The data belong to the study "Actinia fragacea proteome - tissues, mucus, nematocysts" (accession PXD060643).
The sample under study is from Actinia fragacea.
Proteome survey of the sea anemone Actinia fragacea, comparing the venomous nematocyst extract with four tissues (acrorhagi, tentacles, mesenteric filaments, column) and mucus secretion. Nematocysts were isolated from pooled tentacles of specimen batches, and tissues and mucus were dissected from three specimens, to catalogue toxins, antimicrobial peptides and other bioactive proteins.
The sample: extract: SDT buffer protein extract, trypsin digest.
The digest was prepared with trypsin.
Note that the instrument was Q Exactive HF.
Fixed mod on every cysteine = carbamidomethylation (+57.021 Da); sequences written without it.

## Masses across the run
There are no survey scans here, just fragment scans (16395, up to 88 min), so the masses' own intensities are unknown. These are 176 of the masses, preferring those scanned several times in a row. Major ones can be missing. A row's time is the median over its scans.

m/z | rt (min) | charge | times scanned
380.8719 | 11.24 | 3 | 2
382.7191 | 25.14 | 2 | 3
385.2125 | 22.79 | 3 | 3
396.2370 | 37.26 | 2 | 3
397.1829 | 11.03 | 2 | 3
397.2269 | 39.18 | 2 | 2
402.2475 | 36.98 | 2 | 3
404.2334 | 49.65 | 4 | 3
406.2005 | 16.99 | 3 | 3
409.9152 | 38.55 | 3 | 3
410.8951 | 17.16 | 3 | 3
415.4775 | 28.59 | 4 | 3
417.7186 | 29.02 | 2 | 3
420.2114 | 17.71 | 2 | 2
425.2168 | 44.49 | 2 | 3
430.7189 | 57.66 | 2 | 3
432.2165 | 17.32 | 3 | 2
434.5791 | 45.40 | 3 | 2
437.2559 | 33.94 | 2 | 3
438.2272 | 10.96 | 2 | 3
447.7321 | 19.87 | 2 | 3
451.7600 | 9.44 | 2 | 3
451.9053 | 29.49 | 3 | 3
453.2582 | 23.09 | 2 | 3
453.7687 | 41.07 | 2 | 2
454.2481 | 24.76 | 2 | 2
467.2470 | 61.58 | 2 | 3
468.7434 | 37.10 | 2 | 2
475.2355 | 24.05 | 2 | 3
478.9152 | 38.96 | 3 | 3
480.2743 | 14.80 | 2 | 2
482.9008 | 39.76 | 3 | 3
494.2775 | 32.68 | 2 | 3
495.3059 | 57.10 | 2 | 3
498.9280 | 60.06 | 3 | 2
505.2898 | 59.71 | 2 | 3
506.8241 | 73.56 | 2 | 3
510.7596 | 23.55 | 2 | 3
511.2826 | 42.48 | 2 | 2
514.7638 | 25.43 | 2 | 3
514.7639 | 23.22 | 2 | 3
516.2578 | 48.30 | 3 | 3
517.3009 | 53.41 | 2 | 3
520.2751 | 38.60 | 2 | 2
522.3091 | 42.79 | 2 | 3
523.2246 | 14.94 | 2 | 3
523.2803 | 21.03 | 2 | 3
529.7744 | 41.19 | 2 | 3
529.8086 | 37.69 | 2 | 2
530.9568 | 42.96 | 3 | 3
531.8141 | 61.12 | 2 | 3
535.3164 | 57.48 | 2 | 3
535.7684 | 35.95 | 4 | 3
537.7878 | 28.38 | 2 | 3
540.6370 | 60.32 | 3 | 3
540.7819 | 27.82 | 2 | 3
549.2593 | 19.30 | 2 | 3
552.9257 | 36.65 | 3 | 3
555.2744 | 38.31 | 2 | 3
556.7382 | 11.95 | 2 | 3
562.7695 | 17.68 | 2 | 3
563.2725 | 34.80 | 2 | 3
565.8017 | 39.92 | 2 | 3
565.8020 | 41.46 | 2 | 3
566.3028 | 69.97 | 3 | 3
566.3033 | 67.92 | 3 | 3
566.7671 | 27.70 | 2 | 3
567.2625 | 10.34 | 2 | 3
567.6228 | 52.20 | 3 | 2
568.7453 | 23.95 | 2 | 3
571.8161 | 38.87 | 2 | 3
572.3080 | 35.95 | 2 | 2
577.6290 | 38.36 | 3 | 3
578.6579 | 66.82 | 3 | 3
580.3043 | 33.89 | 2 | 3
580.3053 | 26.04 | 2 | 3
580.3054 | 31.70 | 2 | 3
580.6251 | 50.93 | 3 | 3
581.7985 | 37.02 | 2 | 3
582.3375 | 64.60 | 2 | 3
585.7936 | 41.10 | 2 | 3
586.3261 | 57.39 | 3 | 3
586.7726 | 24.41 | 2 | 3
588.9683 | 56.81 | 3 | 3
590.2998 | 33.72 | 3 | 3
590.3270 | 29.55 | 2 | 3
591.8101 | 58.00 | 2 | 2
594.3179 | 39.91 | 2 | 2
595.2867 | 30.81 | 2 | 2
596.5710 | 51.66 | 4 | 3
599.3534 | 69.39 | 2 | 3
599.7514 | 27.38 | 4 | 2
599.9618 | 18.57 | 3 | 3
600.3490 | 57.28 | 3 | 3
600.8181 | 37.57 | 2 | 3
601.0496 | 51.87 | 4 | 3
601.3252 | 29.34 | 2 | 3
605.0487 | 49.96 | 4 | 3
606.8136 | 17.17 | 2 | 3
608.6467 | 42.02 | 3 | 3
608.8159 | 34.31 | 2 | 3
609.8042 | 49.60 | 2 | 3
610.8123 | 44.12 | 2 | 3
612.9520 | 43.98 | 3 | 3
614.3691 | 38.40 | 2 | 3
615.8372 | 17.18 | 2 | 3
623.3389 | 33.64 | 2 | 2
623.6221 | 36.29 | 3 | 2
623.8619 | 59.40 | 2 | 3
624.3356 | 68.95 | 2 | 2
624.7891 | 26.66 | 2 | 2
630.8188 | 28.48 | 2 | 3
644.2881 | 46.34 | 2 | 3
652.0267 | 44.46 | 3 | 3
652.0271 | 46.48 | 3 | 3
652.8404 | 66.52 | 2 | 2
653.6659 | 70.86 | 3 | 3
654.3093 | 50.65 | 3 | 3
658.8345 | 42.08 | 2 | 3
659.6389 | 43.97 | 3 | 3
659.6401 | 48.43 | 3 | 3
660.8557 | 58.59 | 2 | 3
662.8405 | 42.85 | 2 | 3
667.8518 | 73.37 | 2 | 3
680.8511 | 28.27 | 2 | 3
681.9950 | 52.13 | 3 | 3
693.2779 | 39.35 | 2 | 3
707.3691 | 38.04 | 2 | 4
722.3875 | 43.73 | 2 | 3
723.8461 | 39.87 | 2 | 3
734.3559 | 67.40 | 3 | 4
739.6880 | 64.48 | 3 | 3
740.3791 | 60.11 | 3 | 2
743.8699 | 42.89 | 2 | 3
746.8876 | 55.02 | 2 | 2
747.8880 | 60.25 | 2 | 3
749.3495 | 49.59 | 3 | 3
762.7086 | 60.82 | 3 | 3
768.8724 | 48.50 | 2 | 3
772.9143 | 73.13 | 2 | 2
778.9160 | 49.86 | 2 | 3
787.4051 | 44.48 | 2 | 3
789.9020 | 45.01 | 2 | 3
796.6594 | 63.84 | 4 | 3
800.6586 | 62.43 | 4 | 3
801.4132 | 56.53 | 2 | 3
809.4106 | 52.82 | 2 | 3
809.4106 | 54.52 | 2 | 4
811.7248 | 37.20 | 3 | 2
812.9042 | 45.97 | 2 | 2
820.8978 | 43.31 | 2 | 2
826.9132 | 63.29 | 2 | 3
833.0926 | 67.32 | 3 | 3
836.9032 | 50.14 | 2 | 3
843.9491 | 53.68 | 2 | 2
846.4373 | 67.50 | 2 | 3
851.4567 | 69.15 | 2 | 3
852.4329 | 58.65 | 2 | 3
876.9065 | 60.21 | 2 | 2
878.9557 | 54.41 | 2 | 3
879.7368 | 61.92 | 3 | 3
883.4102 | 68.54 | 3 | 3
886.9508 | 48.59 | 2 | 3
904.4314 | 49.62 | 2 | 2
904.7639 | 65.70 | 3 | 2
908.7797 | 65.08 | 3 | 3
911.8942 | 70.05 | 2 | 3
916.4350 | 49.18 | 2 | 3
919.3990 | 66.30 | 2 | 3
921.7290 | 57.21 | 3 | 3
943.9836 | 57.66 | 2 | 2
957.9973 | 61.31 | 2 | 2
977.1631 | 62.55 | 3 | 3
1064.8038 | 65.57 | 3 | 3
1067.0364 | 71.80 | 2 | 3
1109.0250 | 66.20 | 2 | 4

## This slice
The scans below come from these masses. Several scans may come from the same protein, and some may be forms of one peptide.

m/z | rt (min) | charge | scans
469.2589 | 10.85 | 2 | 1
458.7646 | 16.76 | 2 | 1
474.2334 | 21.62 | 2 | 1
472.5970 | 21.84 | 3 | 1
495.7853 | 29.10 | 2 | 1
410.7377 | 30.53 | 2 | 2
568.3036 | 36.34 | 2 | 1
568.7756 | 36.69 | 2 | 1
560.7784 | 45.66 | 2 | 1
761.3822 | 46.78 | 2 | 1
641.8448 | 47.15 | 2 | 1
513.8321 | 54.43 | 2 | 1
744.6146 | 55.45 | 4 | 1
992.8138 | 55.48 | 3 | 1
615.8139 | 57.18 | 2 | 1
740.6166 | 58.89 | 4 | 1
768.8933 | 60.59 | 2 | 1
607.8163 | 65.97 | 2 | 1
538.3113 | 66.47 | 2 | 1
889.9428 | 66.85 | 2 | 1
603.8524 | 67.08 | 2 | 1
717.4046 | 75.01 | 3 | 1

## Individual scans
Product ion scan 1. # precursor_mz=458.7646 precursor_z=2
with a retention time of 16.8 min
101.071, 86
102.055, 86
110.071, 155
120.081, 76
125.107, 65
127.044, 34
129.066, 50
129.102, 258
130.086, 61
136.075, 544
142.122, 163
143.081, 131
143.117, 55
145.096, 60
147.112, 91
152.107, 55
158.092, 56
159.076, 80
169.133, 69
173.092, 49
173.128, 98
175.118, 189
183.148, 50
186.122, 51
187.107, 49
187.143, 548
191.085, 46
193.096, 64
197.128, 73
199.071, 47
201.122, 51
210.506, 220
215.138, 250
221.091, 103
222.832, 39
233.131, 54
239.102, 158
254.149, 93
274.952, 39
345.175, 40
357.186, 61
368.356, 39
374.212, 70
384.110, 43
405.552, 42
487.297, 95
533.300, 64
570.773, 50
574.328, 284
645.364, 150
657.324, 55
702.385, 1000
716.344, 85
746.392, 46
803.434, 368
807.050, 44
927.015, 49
Peptide matches:
1. LTGASIQAR: firm
Source protein: Pyruvate carboxylase (LOC116302224, A0A6P8IKJ8, Actinia tenebrosa)
Marked peaks: imm. Q = 101.071; GA internal = 129.066; y1-17 = 158.092; TG internal = 159.076; SI-28 internal = 173.128; y1 = 175.118; a2 = 187.143; b2-18 = 197.128; SI internal = 201.122; b2 = 215.138; b3-18 = 254.149; y3-17 = 357.186; y3 = 374.212; y4 = 487.297; y5 = 574.328; y6 = 645.364; y7 = 702.385; y8 = 803.434

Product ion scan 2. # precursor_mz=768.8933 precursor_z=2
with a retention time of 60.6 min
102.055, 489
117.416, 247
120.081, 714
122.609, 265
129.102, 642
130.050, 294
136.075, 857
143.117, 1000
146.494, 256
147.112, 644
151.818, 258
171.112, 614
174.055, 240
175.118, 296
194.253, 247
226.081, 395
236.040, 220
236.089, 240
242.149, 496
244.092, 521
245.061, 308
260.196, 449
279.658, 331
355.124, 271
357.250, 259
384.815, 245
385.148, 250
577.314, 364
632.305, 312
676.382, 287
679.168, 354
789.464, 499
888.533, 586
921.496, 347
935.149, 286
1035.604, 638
Peptide matches:
1. GGEEEFVLVTTDLK: firm
Source protein: PC3-like endoprotease variant B (LOC116288300, A0A6P8H3J8, Actinia tenebrosa)
Marked peaks: imm. E = 102.055; imm. F = 120.081; y1-18 = 129.102; y1 = 147.112; b3-18 = 226.081; b3 = 244.092; y2 = 260.196; b4-18 = 355.124; y5 = 577.314; y6 = 676.382; y7 = 789.464; y8 = 888.533; y9 = 1035.604

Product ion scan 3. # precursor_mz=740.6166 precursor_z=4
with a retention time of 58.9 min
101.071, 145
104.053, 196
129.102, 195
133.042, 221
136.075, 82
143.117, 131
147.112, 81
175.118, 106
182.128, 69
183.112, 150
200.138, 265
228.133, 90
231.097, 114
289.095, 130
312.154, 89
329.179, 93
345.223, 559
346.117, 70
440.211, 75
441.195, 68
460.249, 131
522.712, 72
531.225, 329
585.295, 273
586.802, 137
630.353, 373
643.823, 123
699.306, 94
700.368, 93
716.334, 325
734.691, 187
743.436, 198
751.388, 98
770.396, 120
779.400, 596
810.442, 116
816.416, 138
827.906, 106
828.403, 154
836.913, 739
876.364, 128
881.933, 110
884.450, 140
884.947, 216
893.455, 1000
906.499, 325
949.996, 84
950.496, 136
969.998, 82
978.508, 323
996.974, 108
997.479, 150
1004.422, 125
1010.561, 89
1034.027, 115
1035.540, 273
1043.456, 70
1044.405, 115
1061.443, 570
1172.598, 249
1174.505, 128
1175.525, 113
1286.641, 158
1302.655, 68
Peptide matches:
1. KAEQQMCQGILDGTLNHEYLGIDGLR: firm
Source protein: Aspartate aminotransferase (LOC116291719, A0A6P8HQA5, Actinia tenebrosa)
Marked peaks: imm. Q = 101.071; imm. M = 104.053; imm. C(cam) = 133.042; imm. Y = 136.075; y1 = 175.118; b2-18 = 182.128; b2-17 = 183.112; b2 = 200.138; LN internal = 228.133; CQ internal = 289.095; b3-17 = 312.154; b3 = 329.179; y3 = 345.223; CQG internal = 346.117; b4-17 = 440.211; y4 = 460.249; b9-17^2 = 522.712; b9^2 = 531.225; b5 = 585.295; y10^2 = 586.802; y6 = 630.353; y11^2 = 643.823; b6-17 = 699.306; y12^2 = 700.368; b6 = 716.334; y7 = 743.436; y14-18^2 = 770.396; y14^2 = 779.400; y15-18^2 = 827.906; y15-18^2 isotope = 828.403; y15^2 = 836.913; b7 = 876.364; y16-18^2 = 884.450; y16-17^2 = 884.947; y16^2 = 893.455; y8 = 906.499; y17^2 = 949.996; y17^2 isotope = 950.496; y18-17^2 = 969.998; y18^2 = 978.508; b8 = 1004.422; y19-17^2 = 1034.027; y9 = 1035.540; b9 = 1061.443; y10 = 1172.598; y11 = 1286.641

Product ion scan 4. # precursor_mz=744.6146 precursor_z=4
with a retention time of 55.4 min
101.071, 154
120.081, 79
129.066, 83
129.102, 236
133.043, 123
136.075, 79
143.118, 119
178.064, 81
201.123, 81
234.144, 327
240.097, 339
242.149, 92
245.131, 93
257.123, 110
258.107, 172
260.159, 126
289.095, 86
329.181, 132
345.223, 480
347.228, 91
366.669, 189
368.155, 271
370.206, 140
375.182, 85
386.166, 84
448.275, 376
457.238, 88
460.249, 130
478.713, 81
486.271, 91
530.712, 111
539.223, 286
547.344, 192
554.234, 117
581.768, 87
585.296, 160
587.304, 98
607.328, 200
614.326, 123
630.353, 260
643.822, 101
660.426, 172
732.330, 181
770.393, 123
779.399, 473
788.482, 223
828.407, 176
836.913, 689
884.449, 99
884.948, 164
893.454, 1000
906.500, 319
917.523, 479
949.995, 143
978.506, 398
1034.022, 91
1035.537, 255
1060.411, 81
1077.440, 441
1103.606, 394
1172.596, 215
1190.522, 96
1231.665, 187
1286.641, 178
Relative to scan 3, this peptide measures about 15.99 Da heavier. Recurring here: scan 3's y10, y11, y11^2, y14^2, y15^2, y16^2, y17^2 and y18^2. Moved by the same mass, divided by the ion's charge: scan 3's b6 to 732.330, b9 to 1077.440, b9^2 to 539.223.
Peptide matches:
1. KAEQQM[+15.9949]CQGILDGTLNHEYLGIDGLR: firm
Source protein: Aspartate aminotransferase (LOC116291719, A0A6P8HQA5, Actinia tenebrosa)
Marked peaks: imm. Q = 101.071; imm. C(cam) = 133.043; imm. Y = 136.075; EQ-18 internal = 240.097; QQ internal = 257.123; EQ internal = 258.107; CQ internal = 289.095; b3 = 329.181; y3 = 345.223; b6^2 = 366.669; EQQ-18 internal = 368.155; EQQ internal = 386.166; b4 = 457.238; y4 = 460.249; b9-17^2 = 530.712; b9^2 = 539.223; b5 = 585.296; y6 = 630.353; y11^2 = 643.822; b6 = 732.330; y14-18^2 = 770.393; y14^2 = 779.399; y15-17^2 = 828.407; y15^2 = 836.913; y16-18^2 = 884.449; y16-17^2 = 884.948; y16^2 = 893.454; y8 = 906.500; y17^2 = 949.995; y18^2 = 978.506; y19-17^2 = 1034.022; y9 = 1035.537; b9-17 = 1060.411; b9 = 1077.440; y10 = 1172.596; b10 = 1190.522; y11 = 1286.641

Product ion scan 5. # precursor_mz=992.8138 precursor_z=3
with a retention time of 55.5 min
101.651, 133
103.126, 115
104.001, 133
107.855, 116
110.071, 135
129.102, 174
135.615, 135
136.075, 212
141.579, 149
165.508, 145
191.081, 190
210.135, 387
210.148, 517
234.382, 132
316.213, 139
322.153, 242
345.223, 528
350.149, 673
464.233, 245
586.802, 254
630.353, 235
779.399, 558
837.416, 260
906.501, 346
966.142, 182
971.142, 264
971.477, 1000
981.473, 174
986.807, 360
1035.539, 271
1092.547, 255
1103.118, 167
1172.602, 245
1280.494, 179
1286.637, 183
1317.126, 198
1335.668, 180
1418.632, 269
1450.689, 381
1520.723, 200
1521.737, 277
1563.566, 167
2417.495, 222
Peptide matches:
1. KAEQQM[+15.9949]CQGILDGTLNHEYLGIDGLR isolated at M+1: fair
Source protein: Aspartate aminotransferase (LOC116291719, A0A6P8HQA5, Actinia tenebrosa), if the peptide is right
Marked peaks: imm. H = 110.071; imm. Y = 136.075; y3 = 345.223; y10^2 = 586.802; y6 = 630.353; y14^2 = 779.399; y8 = 906.501; precursor-64^3 = 971.142; precursor-64^3 isotope = 971.477; precursor-17^3 = 986.807; y9 = 1035.539; y10 = 1172.602; y11 = 1286.637; b12 = 1418.632

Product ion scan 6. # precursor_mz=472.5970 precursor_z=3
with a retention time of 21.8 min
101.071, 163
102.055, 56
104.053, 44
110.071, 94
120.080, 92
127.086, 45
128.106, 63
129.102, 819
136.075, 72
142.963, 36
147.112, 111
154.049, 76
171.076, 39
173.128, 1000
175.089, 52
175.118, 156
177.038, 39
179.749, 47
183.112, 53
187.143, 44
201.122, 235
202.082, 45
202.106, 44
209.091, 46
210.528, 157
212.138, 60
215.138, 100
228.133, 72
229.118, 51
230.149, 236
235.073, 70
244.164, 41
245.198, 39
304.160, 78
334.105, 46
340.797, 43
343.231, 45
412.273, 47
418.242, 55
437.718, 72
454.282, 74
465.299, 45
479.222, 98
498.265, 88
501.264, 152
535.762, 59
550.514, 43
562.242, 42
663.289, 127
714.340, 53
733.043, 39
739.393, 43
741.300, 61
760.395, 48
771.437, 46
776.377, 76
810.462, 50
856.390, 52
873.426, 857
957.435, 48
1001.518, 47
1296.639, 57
Peptide matches:
1. TVITKPLTEEER: firm
Source protein: SAP domain-containing ribonucleoprotein-like (LOC116306151, A0A6P8IY28, Actinia tenebrosa)
Marked peaks: imm. E = 102.055; a2 = 173.128; y1 = 175.118; b2-18 = 183.112; IT-28 internal = 187.143; b2 = 201.122; TK-18 internal = 212.138; IT internal = 215.138; TK internal = 230.149; y2 = 304.160; ITK internal = 343.231; y8^2 = 501.264; y4 = 562.242; y5 = 663.289; y6 = 776.377; y7-17 = 856.390; y7 = 873.426; y8 = 1001.518

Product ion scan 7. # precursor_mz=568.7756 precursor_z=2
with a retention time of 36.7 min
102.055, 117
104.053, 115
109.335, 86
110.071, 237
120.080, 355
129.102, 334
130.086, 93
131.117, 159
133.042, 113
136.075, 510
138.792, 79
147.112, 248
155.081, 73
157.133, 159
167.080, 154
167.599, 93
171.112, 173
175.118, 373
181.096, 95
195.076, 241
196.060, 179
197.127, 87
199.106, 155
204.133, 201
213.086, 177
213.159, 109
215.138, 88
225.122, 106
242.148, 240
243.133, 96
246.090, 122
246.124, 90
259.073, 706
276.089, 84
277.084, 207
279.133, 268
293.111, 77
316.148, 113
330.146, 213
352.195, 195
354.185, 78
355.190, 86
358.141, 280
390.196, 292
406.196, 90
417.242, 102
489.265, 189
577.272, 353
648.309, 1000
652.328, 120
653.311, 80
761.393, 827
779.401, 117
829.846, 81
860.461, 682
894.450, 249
Peptide matches:
1. EM[+15.9949]VLACLER: firm
Source protein: Uncharacterized protein LOC116306451 (LOC116306451, A0A6P8J2T4, Actinia tenebrosa)
Marked peaks: a1 = 102.055; imm. M = 104.053; imm. C(cam) = 133.042; y1 = 175.118; b2-64 = 213.086; VL internal = 213.159; LE-28 internal = 215.138; LE-18 internal = 225.122; LE internal = 243.133; b2-18 = 259.073; b2 = 277.084; y5-17^2 = 316.148; b3-18 = 358.141; y3 = 417.242; y4 = 577.272; y5 = 648.309; y6 = 761.393; y7 = 860.461

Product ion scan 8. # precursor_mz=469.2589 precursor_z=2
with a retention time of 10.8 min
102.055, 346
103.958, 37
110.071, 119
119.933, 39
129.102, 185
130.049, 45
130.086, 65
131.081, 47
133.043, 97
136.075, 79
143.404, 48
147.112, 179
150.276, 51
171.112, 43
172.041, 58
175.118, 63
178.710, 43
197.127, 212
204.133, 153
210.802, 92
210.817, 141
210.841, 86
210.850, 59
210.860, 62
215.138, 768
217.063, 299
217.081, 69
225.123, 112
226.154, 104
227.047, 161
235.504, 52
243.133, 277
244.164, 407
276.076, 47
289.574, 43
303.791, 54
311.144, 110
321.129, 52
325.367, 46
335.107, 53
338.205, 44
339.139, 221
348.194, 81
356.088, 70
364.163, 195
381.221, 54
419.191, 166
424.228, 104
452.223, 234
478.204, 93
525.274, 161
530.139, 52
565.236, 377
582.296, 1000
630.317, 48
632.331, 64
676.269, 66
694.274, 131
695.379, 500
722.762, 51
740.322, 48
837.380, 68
Peptide matches:
1. ELLGGSHPK: firm
Source protein: Chloride intracellular channel exc-4-like (LOC116305270, A0A6P8IYY3, Actinia tenebrosa)
Marked peaks: a1 = 102.055; imm. H = 110.071; y1-18 = 129.102; y1-17 = 130.086; y1 = 147.112; LG internal = 171.112; a2 = 215.138; b2-18 = 225.123; y2-18 = 226.154; b2 = 243.133; y2 = 244.164; b3-18 = 338.205; GGSH internal = 339.139; y7^2 = 348.194; y3 = 381.221; y5 = 525.274; y6 = 582.296; y7 = 695.379

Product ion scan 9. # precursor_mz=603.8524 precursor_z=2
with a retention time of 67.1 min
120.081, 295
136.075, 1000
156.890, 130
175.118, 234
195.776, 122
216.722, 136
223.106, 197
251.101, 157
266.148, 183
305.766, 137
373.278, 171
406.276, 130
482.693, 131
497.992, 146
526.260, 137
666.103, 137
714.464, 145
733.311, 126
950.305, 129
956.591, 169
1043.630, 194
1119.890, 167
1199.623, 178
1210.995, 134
Peptide matches:
1. YSEIDLILLK: good
Source protein: Transportin-1-like (LOC116300679, A0A6P8IFD4, Actinia tenebrosa)
Marked peaks: imm. Y = 136.075; a2 = 223.106; b2 = 251.101; y3 = 373.278; y6 = 714.464; y8 = 956.591; y9 = 1043.630

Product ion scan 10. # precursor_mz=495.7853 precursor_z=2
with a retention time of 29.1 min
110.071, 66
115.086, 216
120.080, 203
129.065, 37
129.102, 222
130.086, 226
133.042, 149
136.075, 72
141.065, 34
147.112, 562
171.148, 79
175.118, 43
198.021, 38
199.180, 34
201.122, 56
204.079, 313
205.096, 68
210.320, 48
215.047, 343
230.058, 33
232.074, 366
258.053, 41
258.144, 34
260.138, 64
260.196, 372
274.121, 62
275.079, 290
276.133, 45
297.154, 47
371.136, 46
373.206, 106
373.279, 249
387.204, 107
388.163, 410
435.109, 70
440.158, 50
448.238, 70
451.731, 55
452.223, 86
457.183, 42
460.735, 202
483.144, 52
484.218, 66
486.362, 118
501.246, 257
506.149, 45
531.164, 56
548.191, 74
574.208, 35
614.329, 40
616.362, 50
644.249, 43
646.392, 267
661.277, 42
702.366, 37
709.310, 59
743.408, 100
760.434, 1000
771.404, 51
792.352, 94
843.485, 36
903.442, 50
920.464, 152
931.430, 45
Peptide matches:
1. FGAVSPVVSK: fair
Source protein: SAP domain-containing ribonucleoprotein-like (LOC116306151, A0A6P8IY28, Actinia tenebrosa), if the peptide is right
Marked peaks: imm. F = 120.080; y1-18 = 129.102; y1-17 = 130.086; y1 = 147.112; b2 = 205.096; b3 = 276.133; y6 = 616.362; y9 = 843.485
Probable second peptide in the scan: ACNCLLLK [z=2] - b2 = 232.074; y2 = 260.196; y3 = 373.279; y4 = 486.362; b4 = 506.149; y5 = 646.392; y6 = 760.434; y7 = 920.464

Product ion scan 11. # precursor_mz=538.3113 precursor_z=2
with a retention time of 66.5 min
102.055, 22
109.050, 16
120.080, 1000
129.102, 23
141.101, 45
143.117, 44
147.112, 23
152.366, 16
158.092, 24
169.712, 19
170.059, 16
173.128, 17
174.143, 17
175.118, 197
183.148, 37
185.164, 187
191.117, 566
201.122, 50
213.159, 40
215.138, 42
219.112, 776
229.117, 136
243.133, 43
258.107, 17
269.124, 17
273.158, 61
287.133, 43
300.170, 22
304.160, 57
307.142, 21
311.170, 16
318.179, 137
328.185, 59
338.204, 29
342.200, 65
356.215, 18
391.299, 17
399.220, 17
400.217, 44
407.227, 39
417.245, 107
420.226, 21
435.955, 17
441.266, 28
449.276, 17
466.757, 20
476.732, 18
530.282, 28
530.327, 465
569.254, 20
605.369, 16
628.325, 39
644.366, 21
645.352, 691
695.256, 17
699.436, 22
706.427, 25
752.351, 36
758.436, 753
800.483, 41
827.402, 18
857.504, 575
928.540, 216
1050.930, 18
Peptide matches:
1. FAVIDILER: firm
Source protein: Uncharacterized protein LOC116306451 (LOC116306451, A0A6P8J2T4, Actinia tenebrosa)
Marked peaks: imm. E = 102.055; imm. F = 120.080; y1-17 = 158.092; y1 = 175.118; VI-28 internal = 185.164; a2 = 191.117; ID-28 internal = 201.122; VI internal = 213.159; LE-28 internal = 215.138; b2 = 219.112; ID internal = 229.117; LE internal = 243.133; y2-17 = 287.133; b3-18 = 300.170; y2 = 304.160; b3 = 318.179; VID internal = 328.185; ILE-18 internal = 338.204; IDI internal = 342.200; ILE internal = 356.215; AVID internal = 399.220; y3-17 = 400.217; y3 = 417.245; VIDI internal = 441.266; y4 = 530.327; y5-17 = 628.325; y5 = 645.352; y6 = 758.436; y7 = 857.504; y8 = 928.540

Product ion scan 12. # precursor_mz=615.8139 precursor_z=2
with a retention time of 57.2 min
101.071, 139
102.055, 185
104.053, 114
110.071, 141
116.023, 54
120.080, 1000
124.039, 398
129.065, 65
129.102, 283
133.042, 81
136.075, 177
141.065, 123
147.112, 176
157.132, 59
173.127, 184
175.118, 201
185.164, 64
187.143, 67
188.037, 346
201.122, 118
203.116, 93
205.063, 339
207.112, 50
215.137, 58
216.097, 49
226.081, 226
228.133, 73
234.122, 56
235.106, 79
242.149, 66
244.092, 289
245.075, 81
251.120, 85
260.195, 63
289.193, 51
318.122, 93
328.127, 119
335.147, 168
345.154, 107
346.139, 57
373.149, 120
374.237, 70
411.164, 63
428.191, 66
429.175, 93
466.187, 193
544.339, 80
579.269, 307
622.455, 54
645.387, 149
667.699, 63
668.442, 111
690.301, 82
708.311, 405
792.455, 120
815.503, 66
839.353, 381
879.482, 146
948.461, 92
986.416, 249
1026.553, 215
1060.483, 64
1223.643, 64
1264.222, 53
Peptide matches:
1. GM[+15.9949]FSFTGLNLK: firm
Source protein: Aspartate aminotransferase (LOC116291719, A0A6P8HQA5, Actinia tenebrosa)
Marked peaks: imm. M = 104.053; imm. F = 120.080; y1-18 = 129.102; b2-64 = 141.065; y1 = 147.112; b2 = 205.063; y2 = 260.195; y3 = 374.237; y5 = 544.339; y6 = 645.387; y7 = 792.455; y8 = 879.482; y9 = 1026.553

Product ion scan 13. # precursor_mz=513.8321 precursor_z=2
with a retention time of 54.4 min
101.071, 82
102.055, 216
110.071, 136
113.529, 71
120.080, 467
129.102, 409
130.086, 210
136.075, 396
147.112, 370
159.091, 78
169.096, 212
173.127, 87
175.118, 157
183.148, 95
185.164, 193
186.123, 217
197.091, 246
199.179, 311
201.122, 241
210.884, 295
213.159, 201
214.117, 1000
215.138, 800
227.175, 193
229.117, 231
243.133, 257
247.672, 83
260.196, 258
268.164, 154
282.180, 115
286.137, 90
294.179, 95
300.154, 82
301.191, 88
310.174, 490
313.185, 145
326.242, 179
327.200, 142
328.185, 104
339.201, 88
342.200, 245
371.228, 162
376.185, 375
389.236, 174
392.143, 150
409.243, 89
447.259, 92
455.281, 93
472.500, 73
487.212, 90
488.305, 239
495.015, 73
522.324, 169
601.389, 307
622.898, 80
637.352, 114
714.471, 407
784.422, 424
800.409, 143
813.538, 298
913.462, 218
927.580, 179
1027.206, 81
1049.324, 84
Peptide matches:
1. VNVLIVELK: firm
Source protein: Dynein heavy chain, cytoplasmic (LOC116299720, A0A6P8I8B9, Actinia tenebrosa)
Marked peaks: imm. E = 102.055; y1-18 = 129.102; y1-17 = 130.086; y1 = 147.112; a2 = 186.123; b2-17 = 197.091; b2 = 214.117; y2 = 260.196; b3 = 313.185; VLI internal = 326.242; NVL internal = 327.200; IVE internal = 342.200; y3-18 = 371.228; y3 = 389.236; b4-17 = 409.243; LIVE internal = 455.281; y4 = 488.305; b5-17 = 522.324; y5 = 601.389; y6 = 714.471; y7 = 813.538; y8 = 927.580

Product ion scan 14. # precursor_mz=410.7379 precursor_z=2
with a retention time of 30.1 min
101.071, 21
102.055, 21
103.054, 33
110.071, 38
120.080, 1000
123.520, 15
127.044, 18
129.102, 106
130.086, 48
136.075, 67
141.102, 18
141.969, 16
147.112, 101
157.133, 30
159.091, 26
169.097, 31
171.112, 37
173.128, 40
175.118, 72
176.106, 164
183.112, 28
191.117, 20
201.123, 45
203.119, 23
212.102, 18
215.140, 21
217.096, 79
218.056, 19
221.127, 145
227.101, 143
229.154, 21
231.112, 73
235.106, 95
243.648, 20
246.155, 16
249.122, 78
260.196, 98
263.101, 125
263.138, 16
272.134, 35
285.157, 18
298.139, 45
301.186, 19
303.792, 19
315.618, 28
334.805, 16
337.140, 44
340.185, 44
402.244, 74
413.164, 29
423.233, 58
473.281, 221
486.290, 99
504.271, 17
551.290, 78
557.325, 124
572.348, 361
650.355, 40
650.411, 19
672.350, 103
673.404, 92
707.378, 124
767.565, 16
Peptide matches:
1. LGVQFTR: good
Source protein: Uncharacterized protein LOC116305623 (LOC116305623, A0A6P8IVU9, Actinia tenebrosa)
Marked peaks: imm. Q = 101.071; imm. F = 120.080; b2 = 171.112; y1 = 175.118; GVQ internal = 285.157; y3 = 423.233; y4 = 551.290; y5 = 650.355; y6 = 707.378

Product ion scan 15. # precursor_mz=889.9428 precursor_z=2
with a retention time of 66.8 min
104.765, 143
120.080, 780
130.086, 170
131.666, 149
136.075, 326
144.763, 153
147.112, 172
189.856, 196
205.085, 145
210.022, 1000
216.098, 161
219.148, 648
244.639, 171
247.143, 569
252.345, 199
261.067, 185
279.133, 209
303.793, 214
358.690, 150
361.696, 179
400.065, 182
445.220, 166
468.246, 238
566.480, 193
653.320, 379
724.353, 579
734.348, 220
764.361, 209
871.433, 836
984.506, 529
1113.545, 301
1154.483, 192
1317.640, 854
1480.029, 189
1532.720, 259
Peptide matches:
1. FVSQGFELFAGQSFSK: firm
Source protein: Aspartate aminotransferase (LOC116291719, A0A6P8HQA5, Actinia tenebrosa)
Marked peaks: imm. F = 120.080; y1-17 = 130.086; y1 = 147.112; SQ internal = 216.098; a2 = 219.148; b2 = 247.143; y4 = 468.246; y6 = 653.320; y7 = 724.353; y8 = 871.433; y9 = 984.506; y10 = 1113.545; y12 = 1317.640; y14 = 1532.720

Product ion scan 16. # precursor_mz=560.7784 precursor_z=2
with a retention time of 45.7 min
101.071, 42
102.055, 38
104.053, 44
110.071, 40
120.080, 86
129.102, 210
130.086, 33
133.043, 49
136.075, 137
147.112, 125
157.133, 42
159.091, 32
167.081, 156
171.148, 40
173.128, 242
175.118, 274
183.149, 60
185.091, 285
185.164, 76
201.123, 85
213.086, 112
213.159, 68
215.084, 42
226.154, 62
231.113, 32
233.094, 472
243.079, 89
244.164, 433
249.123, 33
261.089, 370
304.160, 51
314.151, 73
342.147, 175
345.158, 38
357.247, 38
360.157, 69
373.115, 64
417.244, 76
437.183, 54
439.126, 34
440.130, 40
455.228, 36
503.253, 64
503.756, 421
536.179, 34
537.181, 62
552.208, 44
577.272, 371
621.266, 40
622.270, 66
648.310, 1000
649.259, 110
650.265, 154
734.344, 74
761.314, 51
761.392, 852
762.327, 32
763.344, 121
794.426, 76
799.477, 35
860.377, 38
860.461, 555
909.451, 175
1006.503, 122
Against scan 7, this peptide measures about 15.99 Da lighter. Shared peaks include that scan's y1, y3, y4, y5, y6 and y7. Moved by the same mass: scan 7's b2 to 261.089.
Peptide matches:
1. EMVLACLER: firm
Source protein: Uncharacterized protein LOC116306451 (LOC116306451, A0A6P8J2T4, Actinia tenebrosa)
Marked peaks: a1 = 102.055; imm. M = 104.053; imm. C(cam) = 133.043; y1 = 175.118; VL-28 internal = 185.164; VL internal = 213.159; MV internal = 231.113; a2 = 233.094; b2-18 = 243.079; b2 = 261.089; y2 = 304.160; b3-18 = 342.147; LAC internal = 345.158; b3 = 360.157; y3 = 417.244; b4-18 = 455.228; y4 = 577.272; y5 = 648.310; y6 = 761.392; y7 = 860.461

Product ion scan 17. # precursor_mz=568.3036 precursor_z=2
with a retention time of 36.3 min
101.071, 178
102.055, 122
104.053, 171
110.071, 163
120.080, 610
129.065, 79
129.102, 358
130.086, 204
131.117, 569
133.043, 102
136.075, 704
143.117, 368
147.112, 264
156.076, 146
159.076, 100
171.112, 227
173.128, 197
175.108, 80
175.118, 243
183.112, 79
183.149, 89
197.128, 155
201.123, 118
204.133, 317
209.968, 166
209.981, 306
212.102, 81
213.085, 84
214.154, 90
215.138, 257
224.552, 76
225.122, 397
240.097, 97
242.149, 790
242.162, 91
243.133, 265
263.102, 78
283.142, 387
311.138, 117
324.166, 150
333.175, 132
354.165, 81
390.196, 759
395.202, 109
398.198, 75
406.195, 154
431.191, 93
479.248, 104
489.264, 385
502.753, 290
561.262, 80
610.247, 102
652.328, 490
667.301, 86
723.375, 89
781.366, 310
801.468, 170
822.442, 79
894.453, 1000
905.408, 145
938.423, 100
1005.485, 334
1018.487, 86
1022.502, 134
Peptide matches:
1. IQLEYVGEGK: firm
Source protein: Aminopeptidase W07G4.4 (LOC116302420, A0A6P8IMG4, Actinia tenebrosa)
Marked peaks: imm. Q = 101.071; imm. E = 102.055; y1-18 = 129.102; y1-17 = 130.086; imm. Y = 136.075; y1 = 147.112; y2 = 204.133; a2 = 214.154; LE-28 internal = 215.138; b2-17 = 225.122; b2 = 242.149; LE internal = 243.133; y3 = 333.175; y4 = 390.196; LEY internal = 406.195; y5 = 489.264; y9-18^2 = 502.753; y6 = 652.328; y7 = 781.366; y8 = 894.453; y9-17 = 1005.485; y9 = 1022.502

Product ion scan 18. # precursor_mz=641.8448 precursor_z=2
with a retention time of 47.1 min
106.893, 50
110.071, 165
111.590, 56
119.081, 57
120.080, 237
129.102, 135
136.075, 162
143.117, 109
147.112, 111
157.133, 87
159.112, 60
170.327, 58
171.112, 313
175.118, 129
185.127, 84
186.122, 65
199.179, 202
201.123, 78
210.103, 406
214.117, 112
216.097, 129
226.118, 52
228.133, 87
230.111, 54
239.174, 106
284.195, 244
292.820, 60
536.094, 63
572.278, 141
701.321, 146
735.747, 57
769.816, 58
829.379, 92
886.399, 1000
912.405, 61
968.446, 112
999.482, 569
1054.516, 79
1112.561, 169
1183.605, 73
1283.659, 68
Peptide matches:
1. VAIIGQESFYR: firm
Source protein: uridine/cytidine kinase (LOC116288210, A0A6P8H5Y1, Actinia tenebrosa)
Marked peaks: imm. F = 120.080; imm. Y = 136.075; a2 = 143.117; AI-28 internal = 157.133; b2 = 171.112; y1 = 175.118; AI internal = 185.127; b3 = 284.195; y4 = 572.278; y5 = 701.321; y6 = 829.379; y7 = 886.399; y8 = 999.482; y9 = 1112.561; y10 = 1183.605

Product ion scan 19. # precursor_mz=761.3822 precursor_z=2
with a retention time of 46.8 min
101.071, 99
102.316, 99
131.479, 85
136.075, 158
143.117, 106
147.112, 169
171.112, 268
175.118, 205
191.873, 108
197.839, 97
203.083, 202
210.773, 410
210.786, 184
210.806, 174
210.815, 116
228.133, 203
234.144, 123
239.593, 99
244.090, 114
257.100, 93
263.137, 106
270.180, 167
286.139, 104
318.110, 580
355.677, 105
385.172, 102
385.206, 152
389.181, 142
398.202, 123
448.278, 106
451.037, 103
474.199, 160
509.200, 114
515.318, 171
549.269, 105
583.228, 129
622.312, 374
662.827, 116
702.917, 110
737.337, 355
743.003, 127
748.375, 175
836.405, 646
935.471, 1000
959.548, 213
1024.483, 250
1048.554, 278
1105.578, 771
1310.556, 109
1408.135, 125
Peptide matches:
1. AMDVGIVVDSSSSVR: firm
Source protein: Coadhesin-like (LOC116295811, A0A6P8I3W4, Actinia tenebrosa)
Marked peaks: GI-28 internal = 143.117; GI internal = 171.112; y1 = 175.118; b2 = 203.083; VGI internal = 270.180; b3 = 318.110; DVGI internal = 385.206; b5 = 474.199; y6 = 622.312; y7 = 737.337; y8 = 836.405; y9 = 935.471; y10 = 1048.554; y11 = 1105.578

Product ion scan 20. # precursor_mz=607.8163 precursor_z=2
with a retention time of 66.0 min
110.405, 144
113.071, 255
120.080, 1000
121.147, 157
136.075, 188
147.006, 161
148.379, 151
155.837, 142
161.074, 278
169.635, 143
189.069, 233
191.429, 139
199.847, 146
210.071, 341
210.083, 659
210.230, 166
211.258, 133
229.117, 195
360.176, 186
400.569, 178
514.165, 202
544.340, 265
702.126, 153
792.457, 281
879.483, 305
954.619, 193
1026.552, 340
Against scan 12, this peptide measures about 16.00 Da lighter. The peaks in common include that scan's y5, y7, y8 and y9. Moved by the same mass: that scan's b2 to 189.069.
Peptide matches:
1. GMFSFTGLNLK: good
Source protein: Aspartate aminotransferase (LOC116291719, A0A6P8HQA5, Actinia tenebrosa)
Marked peaks: imm. F = 120.080; a2 = 161.074; b2 = 189.069; y5 = 544.340; y7 = 792.457; y8 = 879.483; y9 = 1026.552

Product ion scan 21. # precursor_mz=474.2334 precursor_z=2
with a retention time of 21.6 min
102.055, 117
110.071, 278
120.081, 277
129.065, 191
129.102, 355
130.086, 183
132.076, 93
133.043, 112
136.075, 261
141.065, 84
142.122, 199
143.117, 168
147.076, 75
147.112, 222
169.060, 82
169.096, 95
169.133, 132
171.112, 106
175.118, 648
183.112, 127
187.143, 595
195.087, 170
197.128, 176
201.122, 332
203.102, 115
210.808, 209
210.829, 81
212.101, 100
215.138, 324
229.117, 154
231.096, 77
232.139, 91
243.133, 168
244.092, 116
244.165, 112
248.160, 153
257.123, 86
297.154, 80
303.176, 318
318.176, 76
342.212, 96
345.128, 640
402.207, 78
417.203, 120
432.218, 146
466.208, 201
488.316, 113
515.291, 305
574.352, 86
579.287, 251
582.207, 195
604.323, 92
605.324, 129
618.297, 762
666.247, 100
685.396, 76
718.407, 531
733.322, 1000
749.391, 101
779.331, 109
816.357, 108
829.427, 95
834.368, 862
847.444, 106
Peptide matches:
1. ITDWEQR: firm
Source protein: Uncharacterized protein LOC116306451 (LOC116306451, A0A6P8J2T4, Actinia tenebrosa)
Marked peaks: imm. E = 102.055; y1 = 175.118; a2 = 187.143; b2-18 = 197.128; b2 = 215.138; y2 = 303.176; y3 = 432.218; y4 = 618.297; y5 = 733.322; y6-18 = 816.357; y6 = 834.368

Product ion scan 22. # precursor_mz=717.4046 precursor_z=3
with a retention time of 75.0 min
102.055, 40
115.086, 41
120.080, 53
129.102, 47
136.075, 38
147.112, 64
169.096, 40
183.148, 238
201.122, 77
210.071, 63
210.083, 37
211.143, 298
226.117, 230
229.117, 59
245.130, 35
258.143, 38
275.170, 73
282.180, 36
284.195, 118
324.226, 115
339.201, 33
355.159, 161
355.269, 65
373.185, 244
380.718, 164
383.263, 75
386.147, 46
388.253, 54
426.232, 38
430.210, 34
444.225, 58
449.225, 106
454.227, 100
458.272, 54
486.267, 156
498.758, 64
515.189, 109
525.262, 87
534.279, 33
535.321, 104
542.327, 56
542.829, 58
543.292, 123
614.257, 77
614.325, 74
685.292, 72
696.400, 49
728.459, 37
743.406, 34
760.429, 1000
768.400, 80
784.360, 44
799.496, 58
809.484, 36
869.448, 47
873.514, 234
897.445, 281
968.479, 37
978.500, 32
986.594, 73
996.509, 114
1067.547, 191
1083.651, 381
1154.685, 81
Peptide matches:
1. LGLVCPQEVAPLLPQFIQK: firm
Source protein: Transportin-1-like (LOC116300679, A0A6P8IFD4, Actinia tenebrosa)
Marked peaks: imm. E = 102.055; imm. F = 120.080; y1-18 = 129.102; y1 = 147.112; AP internal = 169.096; PL-28 internal = 183.148; EV-28 internal = 201.122; PL internal = 211.143; PQ internal = 226.117; EV internal = 229.117; y2-17 = 258.143; y2 = 275.170; APL internal = 282.180; b3 = 284.195; PLL internal = 324.226; LPQ internal = 339.201; PQE internal = 355.159; a4 = 355.269; LVC internal = 373.185; y6^2 = 380.718; b4 = 383.263; CPQ internal = 386.147; y3 = 388.253; GLVC internal = 430.210; PQEV internal = 454.227; LPQF internal = 486.267; CPQE internal = 515.189; PQEVA internal = 525.262; y4 = 535.321; y9^2 = 542.327; y9^2 isotope = 542.829; b5 = 543.292; PQFIQ internal = 614.325; PLLPQF internal = 696.400; y6-17 = 743.406; y6 = 760.429; b7 = 768.400; a8 = 869.448; y7 = 873.514; b8 = 897.445; b9-18 = 978.500; y8 = 986.594; b9 = 996.509; b10 = 1067.547; y9 = 1083.651; y10 = 1154.685

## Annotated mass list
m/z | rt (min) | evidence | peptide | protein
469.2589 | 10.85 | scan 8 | ELLGGSHPK | Chloride intracellular channel exc-4-like (A0A6P8IYY3)
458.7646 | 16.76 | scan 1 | LTGASIQAR | Pyruvate carboxylase (A0A6P8IKJ8)
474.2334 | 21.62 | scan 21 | ITDWEQR | Uncharacterized protein LOC116306451 (A0A6P8J2T4)
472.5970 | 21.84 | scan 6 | TVITKPLTEEER | SAP domain-containing ribonucleoprotein-like (A0A6P8IY28)
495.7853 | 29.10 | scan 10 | FGAVSPVVSK (uncertain) | SAP domain-containing ribonucleoprotein-like (A0A6P8IY28), if the peptide is right
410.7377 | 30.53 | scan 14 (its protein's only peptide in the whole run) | LGVQFTR | Uncharacterized protein LOC116305623 (A0A6P8IVU9) (rests on one peptide)
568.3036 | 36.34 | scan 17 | IQLEYVGEGK | Aminopeptidase W07G4.4 (A0A6P8IMG4)
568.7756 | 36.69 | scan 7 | EM[+15.9949]VLACLER | Uncharacterized protein LOC116306451 (A0A6P8J2T4)
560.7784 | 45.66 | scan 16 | EMVLACLER | Uncharacterized protein LOC116306451 (A0A6P8J2T4)
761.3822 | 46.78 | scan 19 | AMDVGIVVDSSSSVR | Coadhesin-like (A0A6P8I3W4)
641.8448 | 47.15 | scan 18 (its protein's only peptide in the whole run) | VAIIGQESFYR | uridine/cytidine kinase (A0A6P8H5Y1) (rests on one peptide)
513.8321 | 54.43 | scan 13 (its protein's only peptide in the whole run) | VNVLIVELK | Dynein heavy chain, cytoplasmic (A0A6P8I8B9) (rests on one peptide)
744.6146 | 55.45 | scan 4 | KAEQQM[+15.9949]CQGILDGTLNHEYLGIDGLR | Aspartate aminotransferase (A0A6P8HQA5)
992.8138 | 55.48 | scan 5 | KAEQQM[+15.9949]CQGILDGTLNHEYLGIDGLR isolated at M+1 (uncertain) | Aspartate aminotransferase (A0A6P8HQA5), if the peptide is right
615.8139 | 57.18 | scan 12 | GM[+15.9949]FSFTGLNLK | Aspartate aminotransferase (A0A6P8HQA5)
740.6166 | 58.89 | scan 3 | KAEQQMCQGILDGTLNHEYLGIDGLR | Aspartate aminotransferase (A0A6P8HQA5)
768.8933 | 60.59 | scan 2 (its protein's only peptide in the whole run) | GGEEEFVLVTTDLK | PC3-like endoprotease variant B (A0A6P8H3J8) (rests on one peptide)
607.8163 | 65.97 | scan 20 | GMFSFTGLNLK | Aspartate aminotransferase (A0A6P8HQA5)
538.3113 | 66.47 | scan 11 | FAVIDILER | Uncharacterized protein LOC116306451 (A0A6P8J2T4)
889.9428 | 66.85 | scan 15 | FVSQGFELFAGQSFSK | Aspartate aminotransferase (A0A6P8HQA5)
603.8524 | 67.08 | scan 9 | YSEIDLILLK | Transportin-1-like (A0A6P8IFD4)
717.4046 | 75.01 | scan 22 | LGLVCPQEVAPLLPQFIQK | Transportin-1-like (A0A6P8IFD4)

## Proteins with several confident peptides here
- Scans 3, 4, 12, 15 and 20: 3 peptides of Aspartate aminotransferase (LOC116291719, A0A6P8HQA5, Actinia tenebrosa). These scans cover residues 57-82, 244-259 and 359-369 of its 413 residues. Scan 5 may belong here too.
- Scans 7, 11, 16 and 21: 3 peptides of Uncharacterized protein LOC116306451 (LOC116306451, A0A6P8J2T4, Actinia tenebrosa). These scans cover residues 100-106, 113-121 and 142-150 of its 287 residues.
- Scans 9 and 22: 2 peptides of Transportin-1-like (LOC116300679, A0A6P8IFD4, Actinia tenebrosa). These scans cover residues 308-317 and 772-790 of its 884 residues.